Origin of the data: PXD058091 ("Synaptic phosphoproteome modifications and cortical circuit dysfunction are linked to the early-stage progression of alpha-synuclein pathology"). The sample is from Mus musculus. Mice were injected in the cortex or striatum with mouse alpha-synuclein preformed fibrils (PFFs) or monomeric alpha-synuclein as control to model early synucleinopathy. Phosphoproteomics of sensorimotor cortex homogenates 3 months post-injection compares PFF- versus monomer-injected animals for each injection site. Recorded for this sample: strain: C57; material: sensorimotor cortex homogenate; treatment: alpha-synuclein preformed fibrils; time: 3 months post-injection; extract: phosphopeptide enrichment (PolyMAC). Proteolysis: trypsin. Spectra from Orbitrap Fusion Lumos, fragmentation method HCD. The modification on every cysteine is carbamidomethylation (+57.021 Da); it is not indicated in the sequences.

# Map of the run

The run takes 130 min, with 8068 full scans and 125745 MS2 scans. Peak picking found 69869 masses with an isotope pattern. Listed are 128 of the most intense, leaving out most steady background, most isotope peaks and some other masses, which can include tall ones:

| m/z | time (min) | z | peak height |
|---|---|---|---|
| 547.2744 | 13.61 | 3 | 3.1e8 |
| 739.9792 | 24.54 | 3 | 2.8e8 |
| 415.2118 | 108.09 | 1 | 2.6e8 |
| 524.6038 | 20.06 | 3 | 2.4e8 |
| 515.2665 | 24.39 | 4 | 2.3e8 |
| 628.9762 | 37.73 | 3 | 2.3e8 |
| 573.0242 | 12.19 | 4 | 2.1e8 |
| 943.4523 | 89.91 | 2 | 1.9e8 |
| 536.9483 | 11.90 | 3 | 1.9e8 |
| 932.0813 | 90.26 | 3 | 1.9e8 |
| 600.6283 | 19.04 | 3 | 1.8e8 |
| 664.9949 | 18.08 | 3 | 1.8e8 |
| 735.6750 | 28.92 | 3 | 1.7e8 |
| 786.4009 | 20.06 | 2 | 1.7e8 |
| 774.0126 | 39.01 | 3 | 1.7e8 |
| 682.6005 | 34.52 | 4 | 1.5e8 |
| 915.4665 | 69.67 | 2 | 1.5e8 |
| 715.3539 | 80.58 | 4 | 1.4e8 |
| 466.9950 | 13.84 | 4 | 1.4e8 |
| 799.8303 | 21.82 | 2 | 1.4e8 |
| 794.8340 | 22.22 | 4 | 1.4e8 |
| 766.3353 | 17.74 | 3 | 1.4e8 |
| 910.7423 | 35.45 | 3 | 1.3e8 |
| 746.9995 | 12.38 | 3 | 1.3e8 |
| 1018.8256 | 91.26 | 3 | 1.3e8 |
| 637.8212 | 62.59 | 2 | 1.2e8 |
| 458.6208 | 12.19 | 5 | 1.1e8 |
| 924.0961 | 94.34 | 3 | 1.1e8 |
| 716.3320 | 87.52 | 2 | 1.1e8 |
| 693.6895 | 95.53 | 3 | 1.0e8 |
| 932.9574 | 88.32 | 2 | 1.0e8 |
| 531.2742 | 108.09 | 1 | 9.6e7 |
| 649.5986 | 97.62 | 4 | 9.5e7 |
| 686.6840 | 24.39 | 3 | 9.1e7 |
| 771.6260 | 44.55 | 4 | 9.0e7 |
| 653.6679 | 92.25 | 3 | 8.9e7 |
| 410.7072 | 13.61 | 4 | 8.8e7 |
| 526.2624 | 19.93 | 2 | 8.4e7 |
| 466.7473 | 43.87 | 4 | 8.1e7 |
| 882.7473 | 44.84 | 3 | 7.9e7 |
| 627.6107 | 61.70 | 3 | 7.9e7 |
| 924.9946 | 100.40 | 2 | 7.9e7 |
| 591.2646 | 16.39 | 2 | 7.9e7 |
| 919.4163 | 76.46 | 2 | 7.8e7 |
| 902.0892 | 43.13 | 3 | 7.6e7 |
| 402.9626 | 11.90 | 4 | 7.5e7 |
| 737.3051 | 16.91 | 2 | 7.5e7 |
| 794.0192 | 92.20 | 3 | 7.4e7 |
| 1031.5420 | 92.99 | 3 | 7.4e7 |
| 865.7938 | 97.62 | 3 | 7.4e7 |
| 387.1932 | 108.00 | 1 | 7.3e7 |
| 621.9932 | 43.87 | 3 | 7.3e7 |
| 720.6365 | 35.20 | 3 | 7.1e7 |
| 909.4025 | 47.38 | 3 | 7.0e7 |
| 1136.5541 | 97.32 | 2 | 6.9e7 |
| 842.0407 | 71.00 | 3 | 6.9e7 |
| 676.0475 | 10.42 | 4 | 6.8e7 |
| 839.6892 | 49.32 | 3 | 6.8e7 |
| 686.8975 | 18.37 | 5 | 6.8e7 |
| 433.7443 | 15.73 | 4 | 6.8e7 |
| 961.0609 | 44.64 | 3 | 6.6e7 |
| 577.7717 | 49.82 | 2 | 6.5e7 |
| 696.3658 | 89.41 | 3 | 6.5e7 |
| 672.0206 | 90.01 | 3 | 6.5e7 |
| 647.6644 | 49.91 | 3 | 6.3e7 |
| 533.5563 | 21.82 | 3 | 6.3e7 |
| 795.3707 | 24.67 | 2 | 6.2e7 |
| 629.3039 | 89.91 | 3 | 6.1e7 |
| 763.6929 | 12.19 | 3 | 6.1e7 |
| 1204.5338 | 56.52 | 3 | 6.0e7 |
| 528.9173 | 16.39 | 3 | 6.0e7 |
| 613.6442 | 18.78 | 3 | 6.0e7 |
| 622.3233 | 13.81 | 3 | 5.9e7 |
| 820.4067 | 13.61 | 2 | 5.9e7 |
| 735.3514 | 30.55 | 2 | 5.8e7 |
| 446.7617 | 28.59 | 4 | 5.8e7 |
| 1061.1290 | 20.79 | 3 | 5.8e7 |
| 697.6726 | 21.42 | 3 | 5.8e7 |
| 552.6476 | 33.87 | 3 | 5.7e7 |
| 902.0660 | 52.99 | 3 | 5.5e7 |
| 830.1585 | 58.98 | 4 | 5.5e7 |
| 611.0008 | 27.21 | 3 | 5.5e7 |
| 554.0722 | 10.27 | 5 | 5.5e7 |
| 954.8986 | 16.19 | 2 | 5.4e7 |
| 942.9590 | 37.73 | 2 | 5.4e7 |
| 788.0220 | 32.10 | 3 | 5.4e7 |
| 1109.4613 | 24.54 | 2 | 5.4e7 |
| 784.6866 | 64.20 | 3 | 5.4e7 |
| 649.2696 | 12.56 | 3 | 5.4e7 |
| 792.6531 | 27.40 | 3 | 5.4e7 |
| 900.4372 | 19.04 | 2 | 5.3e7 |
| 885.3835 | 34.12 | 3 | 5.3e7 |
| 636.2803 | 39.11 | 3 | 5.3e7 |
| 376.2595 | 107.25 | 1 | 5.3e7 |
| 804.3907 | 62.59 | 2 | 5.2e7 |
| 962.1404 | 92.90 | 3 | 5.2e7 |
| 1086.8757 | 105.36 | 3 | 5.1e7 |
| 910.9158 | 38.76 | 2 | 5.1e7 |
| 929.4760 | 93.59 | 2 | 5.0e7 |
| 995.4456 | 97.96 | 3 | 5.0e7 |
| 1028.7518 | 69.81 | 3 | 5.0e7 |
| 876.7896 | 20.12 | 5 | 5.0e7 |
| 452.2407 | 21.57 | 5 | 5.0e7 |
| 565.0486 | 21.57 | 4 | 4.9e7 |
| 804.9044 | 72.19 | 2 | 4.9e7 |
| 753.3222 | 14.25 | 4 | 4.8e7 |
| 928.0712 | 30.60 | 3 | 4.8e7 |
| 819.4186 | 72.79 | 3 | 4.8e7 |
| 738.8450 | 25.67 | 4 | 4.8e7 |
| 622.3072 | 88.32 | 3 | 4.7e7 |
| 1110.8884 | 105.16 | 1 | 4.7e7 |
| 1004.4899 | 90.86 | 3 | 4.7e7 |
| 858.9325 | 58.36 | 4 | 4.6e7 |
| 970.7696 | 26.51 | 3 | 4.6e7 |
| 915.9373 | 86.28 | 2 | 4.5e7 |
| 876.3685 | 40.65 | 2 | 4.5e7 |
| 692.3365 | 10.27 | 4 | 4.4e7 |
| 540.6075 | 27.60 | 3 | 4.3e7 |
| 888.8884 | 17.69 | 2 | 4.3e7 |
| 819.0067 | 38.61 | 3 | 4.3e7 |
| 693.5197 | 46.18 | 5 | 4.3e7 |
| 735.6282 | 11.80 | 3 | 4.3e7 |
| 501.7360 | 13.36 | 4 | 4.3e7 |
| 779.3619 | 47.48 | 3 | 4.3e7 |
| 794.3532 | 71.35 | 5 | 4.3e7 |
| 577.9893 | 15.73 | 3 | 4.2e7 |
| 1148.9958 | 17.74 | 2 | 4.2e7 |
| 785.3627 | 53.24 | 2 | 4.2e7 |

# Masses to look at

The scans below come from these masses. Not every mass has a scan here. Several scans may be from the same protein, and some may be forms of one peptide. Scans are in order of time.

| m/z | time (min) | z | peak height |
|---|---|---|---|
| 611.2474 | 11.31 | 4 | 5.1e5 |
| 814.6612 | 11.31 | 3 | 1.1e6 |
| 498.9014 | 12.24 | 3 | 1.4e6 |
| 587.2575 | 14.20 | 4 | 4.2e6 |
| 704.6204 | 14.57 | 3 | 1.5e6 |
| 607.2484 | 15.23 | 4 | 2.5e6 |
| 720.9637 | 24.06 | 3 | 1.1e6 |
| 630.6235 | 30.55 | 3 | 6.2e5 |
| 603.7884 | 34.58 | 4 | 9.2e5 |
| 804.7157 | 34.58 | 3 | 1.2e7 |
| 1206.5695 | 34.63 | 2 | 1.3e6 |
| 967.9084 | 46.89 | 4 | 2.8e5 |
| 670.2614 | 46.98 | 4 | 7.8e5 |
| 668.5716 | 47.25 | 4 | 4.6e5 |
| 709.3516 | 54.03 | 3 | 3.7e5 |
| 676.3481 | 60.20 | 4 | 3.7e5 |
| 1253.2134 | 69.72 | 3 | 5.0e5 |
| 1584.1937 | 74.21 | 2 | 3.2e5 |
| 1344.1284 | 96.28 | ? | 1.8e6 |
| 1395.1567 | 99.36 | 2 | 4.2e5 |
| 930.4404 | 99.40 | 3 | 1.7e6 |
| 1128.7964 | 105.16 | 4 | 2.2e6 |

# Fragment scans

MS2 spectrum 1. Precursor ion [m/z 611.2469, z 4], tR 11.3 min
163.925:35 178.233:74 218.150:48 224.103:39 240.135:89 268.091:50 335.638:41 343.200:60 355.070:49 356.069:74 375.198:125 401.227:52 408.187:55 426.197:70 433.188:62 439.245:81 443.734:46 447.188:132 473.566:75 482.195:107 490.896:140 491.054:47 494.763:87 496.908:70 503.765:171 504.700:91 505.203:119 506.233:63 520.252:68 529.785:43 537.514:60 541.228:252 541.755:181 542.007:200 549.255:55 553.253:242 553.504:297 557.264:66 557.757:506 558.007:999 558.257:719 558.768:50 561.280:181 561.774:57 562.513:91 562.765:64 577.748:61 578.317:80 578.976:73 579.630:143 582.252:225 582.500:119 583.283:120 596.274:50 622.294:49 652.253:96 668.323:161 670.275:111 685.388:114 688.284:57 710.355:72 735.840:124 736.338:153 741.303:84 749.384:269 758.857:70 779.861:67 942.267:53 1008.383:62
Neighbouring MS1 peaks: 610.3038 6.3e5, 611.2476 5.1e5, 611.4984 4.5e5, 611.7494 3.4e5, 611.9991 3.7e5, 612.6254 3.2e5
Peak identities:
749.384 → y6+
375.198 → y6++
439.245 → y7++ +K
503.765 → y8++ +E
561.280 → y9++ +D
668.323 → y11++ +DV
506.233 → y12+++ +T[Phospho]
688.284 → b6+
685.388 → y6-CH4SO+
343.200 → y6-CH4SO++
494.763 → y8-H2O++
426.197 → b4-H2O+
541.228 → b5-H2O+
670.275 → b6-H2O+
335.638 → b6-H2O++
741.303 → b7-H2O+
Sequences that fit:
- EGKEDEAS[Phospho]T[Phospho]DVDEKPKETM[Oxidation]K | 90%
From: Monocarboxylate transporter 1 (Slc16a1, P53986)

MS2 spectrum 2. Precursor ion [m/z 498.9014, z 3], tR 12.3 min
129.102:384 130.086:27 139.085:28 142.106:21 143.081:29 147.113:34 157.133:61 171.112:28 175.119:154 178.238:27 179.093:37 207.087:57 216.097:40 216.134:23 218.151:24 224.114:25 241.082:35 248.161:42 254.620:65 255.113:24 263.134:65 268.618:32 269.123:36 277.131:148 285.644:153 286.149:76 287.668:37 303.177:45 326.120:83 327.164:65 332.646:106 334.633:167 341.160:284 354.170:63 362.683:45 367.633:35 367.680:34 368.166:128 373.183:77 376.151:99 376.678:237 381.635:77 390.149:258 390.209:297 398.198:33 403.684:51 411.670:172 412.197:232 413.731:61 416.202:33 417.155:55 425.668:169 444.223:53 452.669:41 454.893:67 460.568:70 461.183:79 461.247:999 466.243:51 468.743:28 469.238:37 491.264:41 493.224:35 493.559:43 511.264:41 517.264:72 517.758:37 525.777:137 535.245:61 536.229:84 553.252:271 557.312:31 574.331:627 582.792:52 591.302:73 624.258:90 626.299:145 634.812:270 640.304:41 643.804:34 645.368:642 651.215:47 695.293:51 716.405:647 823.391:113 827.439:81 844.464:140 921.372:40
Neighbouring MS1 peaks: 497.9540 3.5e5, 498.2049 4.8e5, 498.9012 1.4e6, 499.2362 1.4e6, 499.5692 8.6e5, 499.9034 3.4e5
Peak identities:
175.119 → y1+ +R
303.177 → y2+ +Q
390.209 → y3+ +S
461.247 → y4+ +A
574.331 → y5+ +I
287.668 → y5++
645.368 → y6+ +A
716.405 → y7+ +A
844.464 → y8+ +Q
491.264 → y9++ +H
216.134 → b2+ +KS
326.120 → b5++ +MS[Phospho]H
390.149 → b6++ +Q
425.668 → b7++ +A
921.372 → b8+ +A
461.183 → b8++
553.252 → b10++ +IA
286.149 → y2-NH3+
373.183 → y3-NH3+
444.223 → y4-NH3+
827.439 → y8-NH3+
413.731 → y8-H2O++
525.777 → y10-H3PO4++
591.302 → y11-H3PO4++
634.812 → y12-H3PO4++
277.131 → b5-H3PO4++
341.160 → b6-H3PO4++
381.635 → b6-NH3++
376.678 → b7-H3PO4++
417.155 → b7-NH3++
823.391 → b8-H3PO4+
412.197 → b8-H3PO4++
452.669 → b8-NH3++
468.743 → b9-H3PO4++
466.243 → p-H3PO4+++
493.224 → p-NH3+++
143.081 → AA internal
216.097 → SQ internal
493.559 → p-NH3+++ M+1
Sequences that fit:
- KSMS[Phospho]HQAAIASQR | 98%
From: Vacuolar protein sorting-associated protein 26B (Vps26b, Q8C0E2)

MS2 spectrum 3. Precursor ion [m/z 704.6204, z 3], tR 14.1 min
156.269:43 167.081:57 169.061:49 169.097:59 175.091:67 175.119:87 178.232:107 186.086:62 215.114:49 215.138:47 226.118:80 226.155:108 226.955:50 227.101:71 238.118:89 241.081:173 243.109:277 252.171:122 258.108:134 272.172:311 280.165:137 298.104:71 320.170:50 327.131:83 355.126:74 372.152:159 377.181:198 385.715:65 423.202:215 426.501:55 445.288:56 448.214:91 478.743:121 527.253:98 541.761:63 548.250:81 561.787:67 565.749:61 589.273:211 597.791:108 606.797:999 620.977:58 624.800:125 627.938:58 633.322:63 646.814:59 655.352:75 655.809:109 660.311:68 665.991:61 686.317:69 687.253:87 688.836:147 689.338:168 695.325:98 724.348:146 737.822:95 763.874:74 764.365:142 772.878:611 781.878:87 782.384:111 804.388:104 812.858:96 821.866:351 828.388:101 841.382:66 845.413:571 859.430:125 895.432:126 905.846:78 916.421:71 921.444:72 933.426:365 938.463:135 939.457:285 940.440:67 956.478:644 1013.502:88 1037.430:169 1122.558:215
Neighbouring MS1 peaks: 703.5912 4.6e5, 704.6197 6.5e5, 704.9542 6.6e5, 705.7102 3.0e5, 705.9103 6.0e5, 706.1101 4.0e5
Peak identities:
859.430 → y7+
956.478 → y8+ +P
478.743 → y8++
243.109 → b3+ +GGQ
372.152 → b4+ +E
938.463 → y8-H2O+
939.457 → y8-NH3+
1122.558 → y10-H3PO4+
561.787 → y10-H3PO4++
737.822 → y14-H3PO4++
821.866 → y16-H3PO4++
355.126 → b4-NH3+
215.114 → a3+
186.086 → GAG internal
226.118 → PAG internal
Sequences that fit:
- GGQEPAGAGS[Phospho]PS[Phospho]PPEDRNTK | 90%
From: Protocadherin 1 (Pcdh1, F7BJK1)

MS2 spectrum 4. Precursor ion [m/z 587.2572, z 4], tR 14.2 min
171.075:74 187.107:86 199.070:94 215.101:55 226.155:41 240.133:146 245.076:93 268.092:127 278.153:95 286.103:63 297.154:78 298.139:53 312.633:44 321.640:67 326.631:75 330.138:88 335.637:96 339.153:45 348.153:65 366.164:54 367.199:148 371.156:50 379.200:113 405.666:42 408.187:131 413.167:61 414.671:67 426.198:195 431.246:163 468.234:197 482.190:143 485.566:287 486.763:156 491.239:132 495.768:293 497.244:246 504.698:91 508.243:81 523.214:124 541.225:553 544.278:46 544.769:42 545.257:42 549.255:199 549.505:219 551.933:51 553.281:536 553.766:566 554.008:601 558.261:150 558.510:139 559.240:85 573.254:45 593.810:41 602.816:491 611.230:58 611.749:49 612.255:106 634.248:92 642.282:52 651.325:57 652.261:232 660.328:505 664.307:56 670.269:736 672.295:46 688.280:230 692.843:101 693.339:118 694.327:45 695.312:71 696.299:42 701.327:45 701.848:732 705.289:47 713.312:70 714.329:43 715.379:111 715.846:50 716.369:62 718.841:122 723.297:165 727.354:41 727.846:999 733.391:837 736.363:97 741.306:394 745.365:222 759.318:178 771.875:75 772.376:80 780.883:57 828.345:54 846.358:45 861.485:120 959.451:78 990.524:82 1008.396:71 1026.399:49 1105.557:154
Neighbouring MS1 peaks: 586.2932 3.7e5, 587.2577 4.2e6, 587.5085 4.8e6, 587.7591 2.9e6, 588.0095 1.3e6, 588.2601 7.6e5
Peak identities:
278.153 → y2+ +MK
379.200 → y3+ +T
508.243 → y4+ +E
733.391 → y6+ +PK
367.199 → y6++
861.485 → y7+ +K
431.246 → y7++
990.524 → y8+ +E
495.768 → y8++
1105.557 → y9+ +D
553.281 → y9++
602.816 → y10++ +V
660.328 → y11++ +D
559.240 → b5+
688.280 → b6+ +E
759.318 → b7+ +A
715.379 → y6-H2O+
716.369 → y6-NH3+
486.763 → y8-H2O++
544.278 → y9-H2O++
544.769 → y9-NH3++
593.810 → y10-H2O++
651.325 → y11-H2O++
701.848 → y12-H3PO4++
745.365 → y13-H3PO4++
780.883 → y14-H3PO4++
297.154 → b3-H2O+
298.139 → b3-NH3+
426.198 → b4-H2O+
541.225 → b5-H2O+
670.269 → b6-H2O+
335.637 → b6-H2O++
741.306 → b7-H2O+
371.156 → b7-H2O++
414.671 → b8-H2O++
187.107 → DV-CO internal
215.101 → DV internal
226.155 → KP internal
245.076 → ED internal
Sequences that fit:
- EGKEDEAST[Phospho]DVDEKPKETMK | 70%
- EGKEDEAS[Phospho]TDVDEKPKETMK | 30%
From: Monocarboxylate transporter 1 (Slc16a1, P53986)

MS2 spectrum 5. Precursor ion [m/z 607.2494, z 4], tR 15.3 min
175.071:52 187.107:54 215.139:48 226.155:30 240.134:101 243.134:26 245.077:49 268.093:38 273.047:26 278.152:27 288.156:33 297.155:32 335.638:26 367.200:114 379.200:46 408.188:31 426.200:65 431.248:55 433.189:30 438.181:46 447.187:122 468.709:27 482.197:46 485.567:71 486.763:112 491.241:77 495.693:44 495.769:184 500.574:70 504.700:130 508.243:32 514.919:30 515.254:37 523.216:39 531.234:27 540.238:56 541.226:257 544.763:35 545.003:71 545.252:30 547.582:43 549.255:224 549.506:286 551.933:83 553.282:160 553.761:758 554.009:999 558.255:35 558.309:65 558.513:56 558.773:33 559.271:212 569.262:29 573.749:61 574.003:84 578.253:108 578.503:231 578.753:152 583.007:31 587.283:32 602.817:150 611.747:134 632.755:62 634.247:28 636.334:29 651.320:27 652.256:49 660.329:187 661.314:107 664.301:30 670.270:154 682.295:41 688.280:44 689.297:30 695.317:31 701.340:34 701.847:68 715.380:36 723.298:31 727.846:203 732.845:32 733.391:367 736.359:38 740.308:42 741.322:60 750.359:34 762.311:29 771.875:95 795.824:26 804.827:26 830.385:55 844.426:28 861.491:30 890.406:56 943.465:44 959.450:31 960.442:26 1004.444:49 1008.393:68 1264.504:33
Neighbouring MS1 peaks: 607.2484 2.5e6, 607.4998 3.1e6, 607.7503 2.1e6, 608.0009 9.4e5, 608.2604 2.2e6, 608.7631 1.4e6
Against scan 1, the neutral mass is about 15.99 Da lighter. Shared peaks include that scan's b6+. Moved by the same mass, divided by the ion's charge: that scan's y6+ to 733.391, y6++ to 367.200, y7++ to 431.248, y8++ to 495.769, y9++ to 553.282.
Peak identities:
278.152 → y2+ +MK
379.200 → y3+ +T
508.243 → y4+ +E
636.334 → y5+ +K
733.391 → y6+ +P
367.200 → y6++
861.491 → y7+ +K
431.248 → y7++
495.769 → y8++ +E
553.282 → y9++ +D
602.817 → y10++ +V
660.329 → y11++ +D
688.280 → b6+
715.380 → y6-H2O+
486.763 → y8-H2O++
544.763 → y9-NH3++
651.320 → y11-H2O++
701.847 → y12-H3PO4++
297.155 → b3-H2O+
426.200 → b4-H2O+
541.226 → b5-H2O+
670.270 → b6-H2O+
335.638 → b6-H2O++
587.283 → PKETM internal
Sequences that fit:
- EGKEDEAS[Phospho]T[Phospho]DVDEKPKETMK | 99%
From: Monocarboxylate transporter 1 (Slc16a1, P53986)

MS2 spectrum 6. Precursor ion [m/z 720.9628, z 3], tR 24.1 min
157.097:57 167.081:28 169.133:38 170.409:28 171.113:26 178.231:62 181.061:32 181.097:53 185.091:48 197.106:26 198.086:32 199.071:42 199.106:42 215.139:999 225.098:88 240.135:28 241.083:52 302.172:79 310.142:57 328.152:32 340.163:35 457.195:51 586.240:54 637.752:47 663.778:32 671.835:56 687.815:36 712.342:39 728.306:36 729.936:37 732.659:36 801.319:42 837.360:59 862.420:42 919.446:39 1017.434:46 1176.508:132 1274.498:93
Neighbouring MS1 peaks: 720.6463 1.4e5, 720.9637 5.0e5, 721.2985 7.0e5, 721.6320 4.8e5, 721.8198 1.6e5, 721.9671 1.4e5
Peak identities:
215.139 → y2+ +PV
302.172 → y3+ +S
1274.498 → b12+
637.752 → b12++
801.319 → b15++ +PTE
340.163 → b4-H3PO4+
1176.508 → b12-H3PO4+
687.815 → b14-H3PO4++
157.097 → SP-CO internal
167.081 → SP-H2O internal
185.091 → SP internal
197.106 → HS-CO internal
225.098 → HS internal
310.142 → PTE-H2O internal
328.152 → PTE internal
457.195 → PTEE internal
586.240 → PTEEE internal
Sequences that fit:
- AAQS[Phospho]PQQHSSGDPTEEESPV | 65%
- AAQSPQQHSS[Phospho]GDPTEEESPV | 15%
- AAQSPQQHS[Phospho]SGDPTEEESPV | 10%
From: Monocarboxylate transporter 1 (Slc16a1, P53986)

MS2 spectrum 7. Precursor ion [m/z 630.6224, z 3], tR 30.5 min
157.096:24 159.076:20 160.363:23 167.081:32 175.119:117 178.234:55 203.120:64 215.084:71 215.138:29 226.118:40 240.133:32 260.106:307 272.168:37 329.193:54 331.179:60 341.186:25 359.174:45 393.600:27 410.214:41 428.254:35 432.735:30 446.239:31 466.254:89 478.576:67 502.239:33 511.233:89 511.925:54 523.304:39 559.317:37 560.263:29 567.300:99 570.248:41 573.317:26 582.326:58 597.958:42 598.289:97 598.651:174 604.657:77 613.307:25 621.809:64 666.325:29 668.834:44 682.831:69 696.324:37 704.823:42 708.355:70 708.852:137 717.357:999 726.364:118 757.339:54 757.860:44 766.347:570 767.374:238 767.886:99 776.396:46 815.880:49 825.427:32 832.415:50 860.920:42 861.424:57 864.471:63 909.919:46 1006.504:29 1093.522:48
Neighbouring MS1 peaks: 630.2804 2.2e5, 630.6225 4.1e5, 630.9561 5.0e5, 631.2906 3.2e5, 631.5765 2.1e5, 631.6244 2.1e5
Peak identities:
175.119 → y1+ +R
272.168 → y2+ +P
329.193 → y3+ +G
466.254 → y4+ +H
567.300 → y5+ +T
864.471 → y8+ +PSI
432.735 → y8++
766.347 → y13++
815.880 → y14++ +V
909.919 → y16++ +GM
260.106 → b3+ +AGM
359.174 → b4+ +V
1093.522 → y10-H3PO4+
668.834 → y12-H3PO4++
717.357 → y13-H3PO4++
757.339 → y13-H2O++
832.415 → y15-H3PO4++
860.920 → y16-H3PO4++
331.179 → a4+
597.958 → p-H3PO4+++
215.138 → IT internal
861.424 → y16-H3PO4++ M+1
Sequences that fit:
- AGMVPSRS[Phospho]CPSITHGPR | 75%
- AGMVPS[Phospho]RSCPSITHGPR | 20%
From: FERM domain-containing protein 5 (Frmd5, Q6P5H6)

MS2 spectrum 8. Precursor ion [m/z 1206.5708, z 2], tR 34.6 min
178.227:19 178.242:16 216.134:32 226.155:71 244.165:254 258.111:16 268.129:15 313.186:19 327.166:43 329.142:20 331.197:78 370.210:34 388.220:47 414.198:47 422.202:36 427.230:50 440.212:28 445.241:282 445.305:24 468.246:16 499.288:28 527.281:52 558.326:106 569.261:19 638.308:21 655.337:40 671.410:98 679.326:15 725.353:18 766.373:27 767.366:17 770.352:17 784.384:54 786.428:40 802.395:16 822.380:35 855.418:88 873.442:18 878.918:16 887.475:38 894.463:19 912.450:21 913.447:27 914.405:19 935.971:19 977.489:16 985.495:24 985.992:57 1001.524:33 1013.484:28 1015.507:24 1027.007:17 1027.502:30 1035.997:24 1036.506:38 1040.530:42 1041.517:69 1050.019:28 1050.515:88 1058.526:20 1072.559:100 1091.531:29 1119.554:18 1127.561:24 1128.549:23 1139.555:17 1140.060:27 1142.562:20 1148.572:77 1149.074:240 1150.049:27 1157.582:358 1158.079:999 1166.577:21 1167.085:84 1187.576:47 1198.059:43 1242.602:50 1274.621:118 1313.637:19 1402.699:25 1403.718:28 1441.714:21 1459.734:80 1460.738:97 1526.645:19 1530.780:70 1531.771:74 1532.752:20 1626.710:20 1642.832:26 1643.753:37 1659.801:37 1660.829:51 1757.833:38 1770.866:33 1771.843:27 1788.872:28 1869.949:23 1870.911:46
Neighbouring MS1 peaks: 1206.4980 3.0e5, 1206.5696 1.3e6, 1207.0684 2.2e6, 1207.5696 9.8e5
Peak identities:
244.165 → y2+ +PK
331.197 → y3+ +S
388.220 → y4+ +G
445.241 → y5+ +G
558.326 → y6+ +I
671.410 → y7+ +L
786.428 → y8+ +D
887.475 → y9+ +T
1001.524 → y10+ +N
1072.559 → y11+ +A
1187.576 → y12+ +D
1274.621 → y13+ +S
1402.699 → y14+ +K
1459.734 → y15+ +G
1530.780 → y16+ +A
1659.801 → y17+ +E
216.134 → b2+ +SK
1626.710 → b15+
226.155 → y2-H2O+
313.186 → y3-H2O+
370.210 → y4-H2O+
427.230 → y5-H2O+
1441.714 → y15-H2O+
1770.866 → y18-NH3+
985.495 → y20-H3PO4++
1050.019 → y21-H3PO4++
327.166 → b3-H2O+
414.198 → b4-H3PO4+
527.281 → b5-H3PO4+
655.337 → b6-H3PO4+
784.384 → b7-H3PO4+
855.418 → b8-H3PO4+
912.450 → b9-H3PO4+
1040.530 → b10-H3PO4+
1127.561 → b11-H3PO4+
1242.602 → b12-H3PO4+
1313.637 → b13-H3PO4+
1643.753 → b16-H3PO4+
822.380 → b16-H3PO4++
878.918 → b17-H3PO4++
1869.949 → b18-H3PO4+
1035.997 → b21-H3PO4++
1157.582 → p-H3PO4++
1198.059 → p-NH3++
329.142 → QEA internal
1036.506 → b21-H3PO4++ M+1
1460.738 → y15+ M+1
1531.771 → y16+ M+1
Sequences that fit:
- SKES[Phospho]LQEAGKSDANTDLIGGSPK | 99%
From: Monocarboxylate transporter 1 (Slc16a1, P53986)

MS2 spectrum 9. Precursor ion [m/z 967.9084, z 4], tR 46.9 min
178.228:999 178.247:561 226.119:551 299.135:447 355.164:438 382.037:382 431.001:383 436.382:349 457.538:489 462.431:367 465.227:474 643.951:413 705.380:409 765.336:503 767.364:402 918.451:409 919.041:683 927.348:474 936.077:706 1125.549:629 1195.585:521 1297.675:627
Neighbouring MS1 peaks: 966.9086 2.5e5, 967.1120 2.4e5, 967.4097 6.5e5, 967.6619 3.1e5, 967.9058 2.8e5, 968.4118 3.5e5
Peak identities: none
Sequences that fit: not identified

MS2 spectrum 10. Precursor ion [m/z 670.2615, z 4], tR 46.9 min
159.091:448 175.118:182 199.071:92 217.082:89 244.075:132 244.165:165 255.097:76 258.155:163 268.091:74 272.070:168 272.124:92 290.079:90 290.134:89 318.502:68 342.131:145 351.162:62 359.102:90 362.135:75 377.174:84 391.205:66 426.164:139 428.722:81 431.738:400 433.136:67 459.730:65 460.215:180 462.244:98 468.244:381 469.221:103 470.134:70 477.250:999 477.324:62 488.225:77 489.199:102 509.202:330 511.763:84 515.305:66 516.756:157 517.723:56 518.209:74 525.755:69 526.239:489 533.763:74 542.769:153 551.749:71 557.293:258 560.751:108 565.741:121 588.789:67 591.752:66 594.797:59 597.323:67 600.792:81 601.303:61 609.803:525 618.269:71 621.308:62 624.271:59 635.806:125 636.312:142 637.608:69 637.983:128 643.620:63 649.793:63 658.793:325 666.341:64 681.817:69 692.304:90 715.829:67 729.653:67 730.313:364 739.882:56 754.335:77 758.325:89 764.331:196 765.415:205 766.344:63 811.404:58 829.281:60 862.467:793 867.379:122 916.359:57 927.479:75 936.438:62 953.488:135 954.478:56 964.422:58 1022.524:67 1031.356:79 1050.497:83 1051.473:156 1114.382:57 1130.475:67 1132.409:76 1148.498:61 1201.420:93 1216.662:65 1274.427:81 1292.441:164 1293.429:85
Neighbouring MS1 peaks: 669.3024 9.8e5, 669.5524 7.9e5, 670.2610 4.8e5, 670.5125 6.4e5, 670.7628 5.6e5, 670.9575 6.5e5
Peak identities:
175.118 → y1+ +R
515.305 → y4+ +PSR
258.155 → y4++
1051.473 → y9+
526.239 → y9++
351.162 → y9+++
591.752 → y10++ +M
916.359 → y15++
290.079 → b2+ +EC
428.722 → y8-H3PO4++
953.488 → y9-H3PO4+
477.250 → y9-H3PO4++
517.723 → y9-NH3++
542.769 → y10-H3PO4++
635.806 → y11-H3PO4++
715.829 → y12-H3PO4++
766.344 → y13-H3PO4++
867.379 → y15-H3PO4++
964.422 → y17-H3PO4++
272.070 → b2-H2O+
359.102 → b3-H2O+
829.281 → b7-H2O+
1031.356 → b9-H2O+
1132.409 → b10-H2O+
1292.441 → b11-H2O+
159.091 → imm W
636.312 → y11-H3PO4++ M+1
Sequences that fit:
- ECSEFGHSDTCWMPGQSS[Phospho]PSRR | 65%
- ECSEFGHSDTCWMPGQS[Phospho]SPSRR | 35%
From: Protocadherin 1 (Pcdh1, F7BJK1)

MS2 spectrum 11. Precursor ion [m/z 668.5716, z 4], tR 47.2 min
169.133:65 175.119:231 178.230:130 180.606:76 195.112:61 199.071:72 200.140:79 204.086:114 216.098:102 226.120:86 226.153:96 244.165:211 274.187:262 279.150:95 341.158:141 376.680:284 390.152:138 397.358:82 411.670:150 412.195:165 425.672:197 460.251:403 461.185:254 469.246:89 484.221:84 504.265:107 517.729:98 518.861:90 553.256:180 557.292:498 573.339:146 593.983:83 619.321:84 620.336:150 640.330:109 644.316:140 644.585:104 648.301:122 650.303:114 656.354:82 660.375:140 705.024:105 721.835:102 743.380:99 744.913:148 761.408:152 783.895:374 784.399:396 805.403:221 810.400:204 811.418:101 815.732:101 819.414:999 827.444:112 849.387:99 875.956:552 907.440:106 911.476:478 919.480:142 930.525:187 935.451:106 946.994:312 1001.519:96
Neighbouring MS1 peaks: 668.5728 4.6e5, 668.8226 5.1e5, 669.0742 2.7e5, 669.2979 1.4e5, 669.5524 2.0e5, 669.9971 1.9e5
Compared with scan 2, this peptide measures about 1176.57 Da heavier. Recurring here: scan 2's b6++, b7++, b8++ and y1+. Shifted by that mass, divided by the ion's charge: that scan's y5++ to 875.956 (y16++ here).
Peak identities:
175.119 → y1+ +R
274.187 → y2+ +V
460.251 → y4+ +GE
573.339 → y5+ +L
761.408 → y7+ +TS
919.480 → y9+ +GT
783.895 → y14++
819.414 → y15++ +A
875.956 → y16++ +I
911.476 → y17++ +A
946.994 → y18++ +A
390.152 → b6++
425.672 → b7++ +A
461.185 → b8++ +A
517.729 → b9++ +I
341.158 → b6-H3PO4++
376.680 → b7-H3PO4++
412.195 → b8-H3PO4++
216.098 → SQ internal
784.399 → y14++ M+1
Sequences that fit:
- KS[Phospho]MSHQAAIASQRFEGTTSLGEVR | 50%
- KSMS[Phospho]HQAAIASQRFEGTTSLGEVR | 45%
From: Vacuolar protein sorting-associated protein 26B (Vps26b, Q8C0E2)

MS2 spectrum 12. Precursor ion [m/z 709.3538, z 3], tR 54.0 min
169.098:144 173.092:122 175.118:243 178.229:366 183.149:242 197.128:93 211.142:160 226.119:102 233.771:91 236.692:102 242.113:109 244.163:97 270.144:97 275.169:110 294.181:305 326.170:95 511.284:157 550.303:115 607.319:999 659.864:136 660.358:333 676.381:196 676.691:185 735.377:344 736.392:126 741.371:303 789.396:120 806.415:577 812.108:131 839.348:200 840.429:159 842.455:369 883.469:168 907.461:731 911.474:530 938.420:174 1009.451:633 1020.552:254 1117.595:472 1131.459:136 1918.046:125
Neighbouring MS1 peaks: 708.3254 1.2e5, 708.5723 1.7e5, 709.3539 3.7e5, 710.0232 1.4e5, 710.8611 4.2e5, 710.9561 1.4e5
Peak identities:
175.118 → y1+ +R
607.319 → y5+
735.377 → y6+ +Q
806.415 → y7+ +A
907.461 → y8+ +T
1020.552 → y9+ +L
1117.595 → y10+ +P
839.348 → b7+
938.420 → b8+ +V
1009.451 → b9+ +A
789.396 → y7-NH3+
550.303 → y10-H2O++
741.371 → b7-H3PO4+
840.429 → b8-H3PO4+
911.474 → b9-H3PO4+
676.691 → p-H3PO4+++
169.098 → AP internal
173.092 → TA internal
183.149 → PL-CO internal
211.142 → PL internal
226.119 → QP internal
270.144 → PAT internal
511.284 → PLTAQ internal
Sequences that fit:
- S[Phospho]PPRASYVAPLTAQPATYR | 85%
- SPPRAS[Phospho]YVAPLTAQPATYR | 15%
From: RNA-binding protein 14 (Rbm14, Q8C2Q3)

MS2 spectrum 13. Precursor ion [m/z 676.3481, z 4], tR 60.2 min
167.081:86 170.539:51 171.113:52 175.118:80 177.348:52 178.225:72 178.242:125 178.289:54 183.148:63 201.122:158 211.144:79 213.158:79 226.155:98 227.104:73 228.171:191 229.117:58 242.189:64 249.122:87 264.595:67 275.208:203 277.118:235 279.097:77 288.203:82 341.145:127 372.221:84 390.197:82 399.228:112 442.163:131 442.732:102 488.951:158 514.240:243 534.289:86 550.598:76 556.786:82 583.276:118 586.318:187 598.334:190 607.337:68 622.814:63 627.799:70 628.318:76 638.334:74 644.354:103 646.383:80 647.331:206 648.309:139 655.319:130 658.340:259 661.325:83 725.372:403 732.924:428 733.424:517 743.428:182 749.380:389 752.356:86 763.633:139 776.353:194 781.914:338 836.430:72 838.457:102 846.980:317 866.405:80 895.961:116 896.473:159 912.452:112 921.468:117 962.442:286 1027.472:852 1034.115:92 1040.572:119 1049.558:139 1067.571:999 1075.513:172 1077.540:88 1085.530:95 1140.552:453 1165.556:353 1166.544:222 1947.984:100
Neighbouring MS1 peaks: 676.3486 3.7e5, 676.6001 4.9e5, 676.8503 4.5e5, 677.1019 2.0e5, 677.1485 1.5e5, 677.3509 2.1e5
Peak identities:
275.208 → y2+ +KK
646.383 → y5+ +EEI
743.428 → y6+ +P
372.221 → y6++
1165.556 → y10+
583.276 → y10++
647.331 → y11++ +K
725.372 → y13++ +GV
781.914 → y14++ +L
838.457 → y15++ +I
895.961 → y16++ +D
228.171 → b2+ +VK
586.318 → b5+ +ETQ
749.380 → b6+ +Y
912.452 → b7+ +Y
1027.472 → b8+ +D
514.240 → b8++
1140.552 → b9+ +I
1067.571 → y10-H3PO4+
534.289 → y10-H3PO4++
598.334 → y11-H3PO4++
732.924 → y14-H3PO4++
846.980 → y16-H3PO4++
211.144 → b2-NH3+
171.113 → LG internal
201.122 → DI-CO internal
226.155 → KP internal
227.104 → PE internal
229.117 → DI internal
242.189 → IK internal
279.097 → YD internal
399.228 → DILG internal
442.163 → YYD internal
733.424 → y14-H3PO4++ M+1
Sequences that fit:
- VKETQYYDILGVKPSAS[Phospho]PEEIKK | 90%
- VKETQYYDILGVKPS[Phospho]ASPEEIKK | 10%
From: DnaJ homolog subfamily A member 4 (Dnaja4, Q9JMC3)

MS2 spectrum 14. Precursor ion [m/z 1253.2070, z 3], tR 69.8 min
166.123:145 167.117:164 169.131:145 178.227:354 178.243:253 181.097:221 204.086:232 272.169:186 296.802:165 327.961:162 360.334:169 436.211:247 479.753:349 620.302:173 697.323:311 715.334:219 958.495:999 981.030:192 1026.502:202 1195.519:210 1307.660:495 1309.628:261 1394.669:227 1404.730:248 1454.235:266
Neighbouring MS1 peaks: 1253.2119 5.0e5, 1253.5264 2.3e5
Peak identities:
436.211 → y4+
958.495 → y9+
479.753 → y9++
715.334 → b8+
697.323 → b8-H2O+
Sequences that fit:
- TAEDAGVAYPSVEDSQEVCTTSFSTS[Phospho]PPSQLSSSR | 35%
- TAEDAGVAYPSVEDSQEVCTTSFS[Phospho]TSPPSQLSSSR | 10%
From: Autophagy-related protein 13 (Atg13, Q91YI1), if the peptide is right

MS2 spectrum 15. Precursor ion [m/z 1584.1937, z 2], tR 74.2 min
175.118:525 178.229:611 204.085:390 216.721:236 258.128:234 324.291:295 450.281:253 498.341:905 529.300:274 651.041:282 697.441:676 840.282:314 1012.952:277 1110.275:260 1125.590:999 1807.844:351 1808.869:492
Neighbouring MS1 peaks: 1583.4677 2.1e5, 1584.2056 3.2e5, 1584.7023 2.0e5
Peak identities:
175.118 → y1+ +R
498.341 → y4+ +PLI
697.441 → y6+ +AQ
1125.590 → y10+
258.128 → b2+ +WA
Sequences that fit:
- WALSTEDANASDPSAEGTAS[Phospho]PESDAQPLIR at M+1 | 55%
From: Cytospin-B (Specc1, Q5SXY1), if the peptide is right

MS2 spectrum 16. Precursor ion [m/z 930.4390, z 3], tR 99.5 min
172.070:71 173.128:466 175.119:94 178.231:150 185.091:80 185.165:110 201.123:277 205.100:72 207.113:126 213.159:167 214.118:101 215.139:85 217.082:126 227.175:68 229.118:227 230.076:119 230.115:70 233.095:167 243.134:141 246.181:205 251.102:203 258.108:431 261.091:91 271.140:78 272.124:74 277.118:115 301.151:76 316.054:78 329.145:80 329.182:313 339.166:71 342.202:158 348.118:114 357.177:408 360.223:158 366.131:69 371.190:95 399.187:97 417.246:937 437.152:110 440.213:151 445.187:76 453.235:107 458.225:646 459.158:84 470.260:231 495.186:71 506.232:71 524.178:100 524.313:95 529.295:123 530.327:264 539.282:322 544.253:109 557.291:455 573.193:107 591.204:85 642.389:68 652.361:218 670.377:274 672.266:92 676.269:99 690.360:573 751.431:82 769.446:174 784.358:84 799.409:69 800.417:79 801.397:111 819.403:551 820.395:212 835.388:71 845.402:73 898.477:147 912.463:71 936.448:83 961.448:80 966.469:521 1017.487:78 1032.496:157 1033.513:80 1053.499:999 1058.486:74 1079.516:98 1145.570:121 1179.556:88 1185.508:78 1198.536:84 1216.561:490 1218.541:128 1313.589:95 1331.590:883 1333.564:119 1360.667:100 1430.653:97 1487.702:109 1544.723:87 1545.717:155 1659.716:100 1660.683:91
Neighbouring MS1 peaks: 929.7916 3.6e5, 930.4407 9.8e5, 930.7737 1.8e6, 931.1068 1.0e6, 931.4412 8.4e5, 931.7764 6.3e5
Peak identities:
246.181 → y2+ +VK
360.223 → y3+ +N
417.246 → y4+ +G
530.327 → y5+ +I
690.360 → y6+ +C
819.403 → y7+ +E
966.469 → y8+ +F
1053.499 → y9+ +S
1216.561 → y10+ +Y
1331.590 → y11+ +D
1430.653 → y12+ +V
1487.702 → y13+ +G
1544.723 → y14+ +G
1659.716 → y15+ +D
201.123 → b2+ +SI
329.182 → b3+ +Q
458.225 → b4+ +E
557.291 → b5+ +V
670.377 → b6+ +L
769.446 → b7+ +V
898.477 → b8+ +E
801.397 → y7-H2O+
1198.536 → y10-H2O+
1313.589 → y11-H2O+
440.213 → b4-H2O+
539.282 → b5-H2O+
652.361 → b6-H2O+
751.431 → b7-H2O+
173.128 → a2+
529.295 → a5+
172.070 → GN internal
185.165 → VL-CO internal
205.100 → MT-CO internal
213.159 → VL internal
214.118 → NV internal
217.082 → TD internal
229.118 → EV internal
230.076 → DGG internal
230.115 → QE-CO internal
233.095 → MT internal
251.102 → YS internal
258.108 → QE internal
261.091 → EM internal
271.140 → GNV internal
272.124 → GVD internal
277.118 → FE internal
329.145 → DGGV internal
339.166 → QEV-H2O internal
342.202 → EVL internal
348.118 → DYS-H2O internal
357.177 → QEV internal
366.131 → DYS internal
371.190 → IQE internal
437.152 → FEC internal
445.187 → CIGN internal
470.260 → IQEV internal
524.178 → SFEC internal
1545.717 → y14+ M+1
Sequences that fit:
- SIQEVLVEMTDGGVDYSFECIGNVK | 99%
From: Alcohol dehydrogenase class-3 (Adh5, P28474)

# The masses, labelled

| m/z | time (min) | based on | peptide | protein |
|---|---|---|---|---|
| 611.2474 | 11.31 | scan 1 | EGKEDEAS[Phospho]T[Phospho]DVDEKPKETM[Oxidation]K | Slc16a1 |
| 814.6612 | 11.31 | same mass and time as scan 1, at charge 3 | EGKEDEAS[Phospho]T[Phospho]DVDEKPKETM[Oxidation]K | Slc16a1 |
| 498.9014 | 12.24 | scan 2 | KSMS[Phospho]HQAAIASQR | Vps26b |
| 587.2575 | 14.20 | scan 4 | EGKEDEAST[Phospho]DVDEKPKETMK (site uncertain) | Slc16a1 |
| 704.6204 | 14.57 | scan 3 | GGQEPAGAGS[Phospho]PS[Phospho]PPEDRNTK | Pcdh1 |
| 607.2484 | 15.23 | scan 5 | EGKEDEAS[Phospho]T[Phospho]DVDEKPKETMK | Slc16a1 |
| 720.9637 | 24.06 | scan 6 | AAQS[Phospho]PQQHSSGDPTEEESPV (site uncertain) | Slc16a1 |
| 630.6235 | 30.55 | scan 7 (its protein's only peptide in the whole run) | AGMVPSRS[Phospho]CPSITHGPR (site uncertain) | Frmd5 (rests on one peptide) |
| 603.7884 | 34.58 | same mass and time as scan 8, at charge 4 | SKES[Phospho]LQEAGKSDANTDLIGGSPK | Slc16a1 |
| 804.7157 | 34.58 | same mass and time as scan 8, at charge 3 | SKES[Phospho]LQEAGKSDANTDLIGGSPK | Slc16a1 |
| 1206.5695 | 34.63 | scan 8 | SKES[Phospho]LQEAGKSDANTDLIGGSPK | Slc16a1 |
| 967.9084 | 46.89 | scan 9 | unlabelled | - |
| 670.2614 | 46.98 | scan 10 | ECSEFGHSDTCWMPGQSS[Phospho]PSRR (site uncertain) | Pcdh1 |
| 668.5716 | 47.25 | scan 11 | KS[Phospho]MSHQAAIASQRFEGTTSLGEVR (site uncertain) | Vps26b |
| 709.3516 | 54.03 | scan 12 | S[Phospho]PPRASYVAPLTAQPATYR (site uncertain) | Rbm14 |
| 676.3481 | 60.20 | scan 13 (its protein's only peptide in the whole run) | VKETQYYDILGVKPSAS[Phospho]PEEIKK (site uncertain) | Dnaja4 (rests on one peptide) |
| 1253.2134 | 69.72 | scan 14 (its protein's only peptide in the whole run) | TAEDAGVAYPSVEDSQEVCTTSFSTS[Phospho]PPSQLSSSR (only a guess) | Atg13, if the peptide is right (rests on one peptide) |
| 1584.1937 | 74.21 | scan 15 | WALSTEDANASDPSAEGTAS[Phospho]PESDAQPLIR at M+1 (uncertain) | Specc1, if the peptide is right |
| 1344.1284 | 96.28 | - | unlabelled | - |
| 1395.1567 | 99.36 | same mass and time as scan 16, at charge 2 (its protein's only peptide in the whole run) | SIQEVLVEMTDGGVDYSFECIGNVK | Adh5 (rests on one peptide) |
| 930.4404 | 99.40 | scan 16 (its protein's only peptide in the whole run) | SIQEVLVEMTDGGVDYSFECIGNVK | Adh5 (rests on one peptide) |
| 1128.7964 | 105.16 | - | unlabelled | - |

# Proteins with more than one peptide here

- Scans 1, 4, 5, 6 and 8: 3 peptides of Monocarboxylate transporter 1 (Slc16a1, P53986). These scans cover residues 210-232 and 454-493 of its 493 residues.
- Scans 2 and 11: 2 peptides of Vacuolar protein sorting-associated protein 26B (Vps26b, Q8C0E2). These scans cover residues 301-324 of its 336 residues.
- Scans 3 and 10: 2 peptides of Protocadherin 1 (Pcdh1, F7BJK1). These scans cover residues 962-983 and 1001-1020 of its 1077 residues.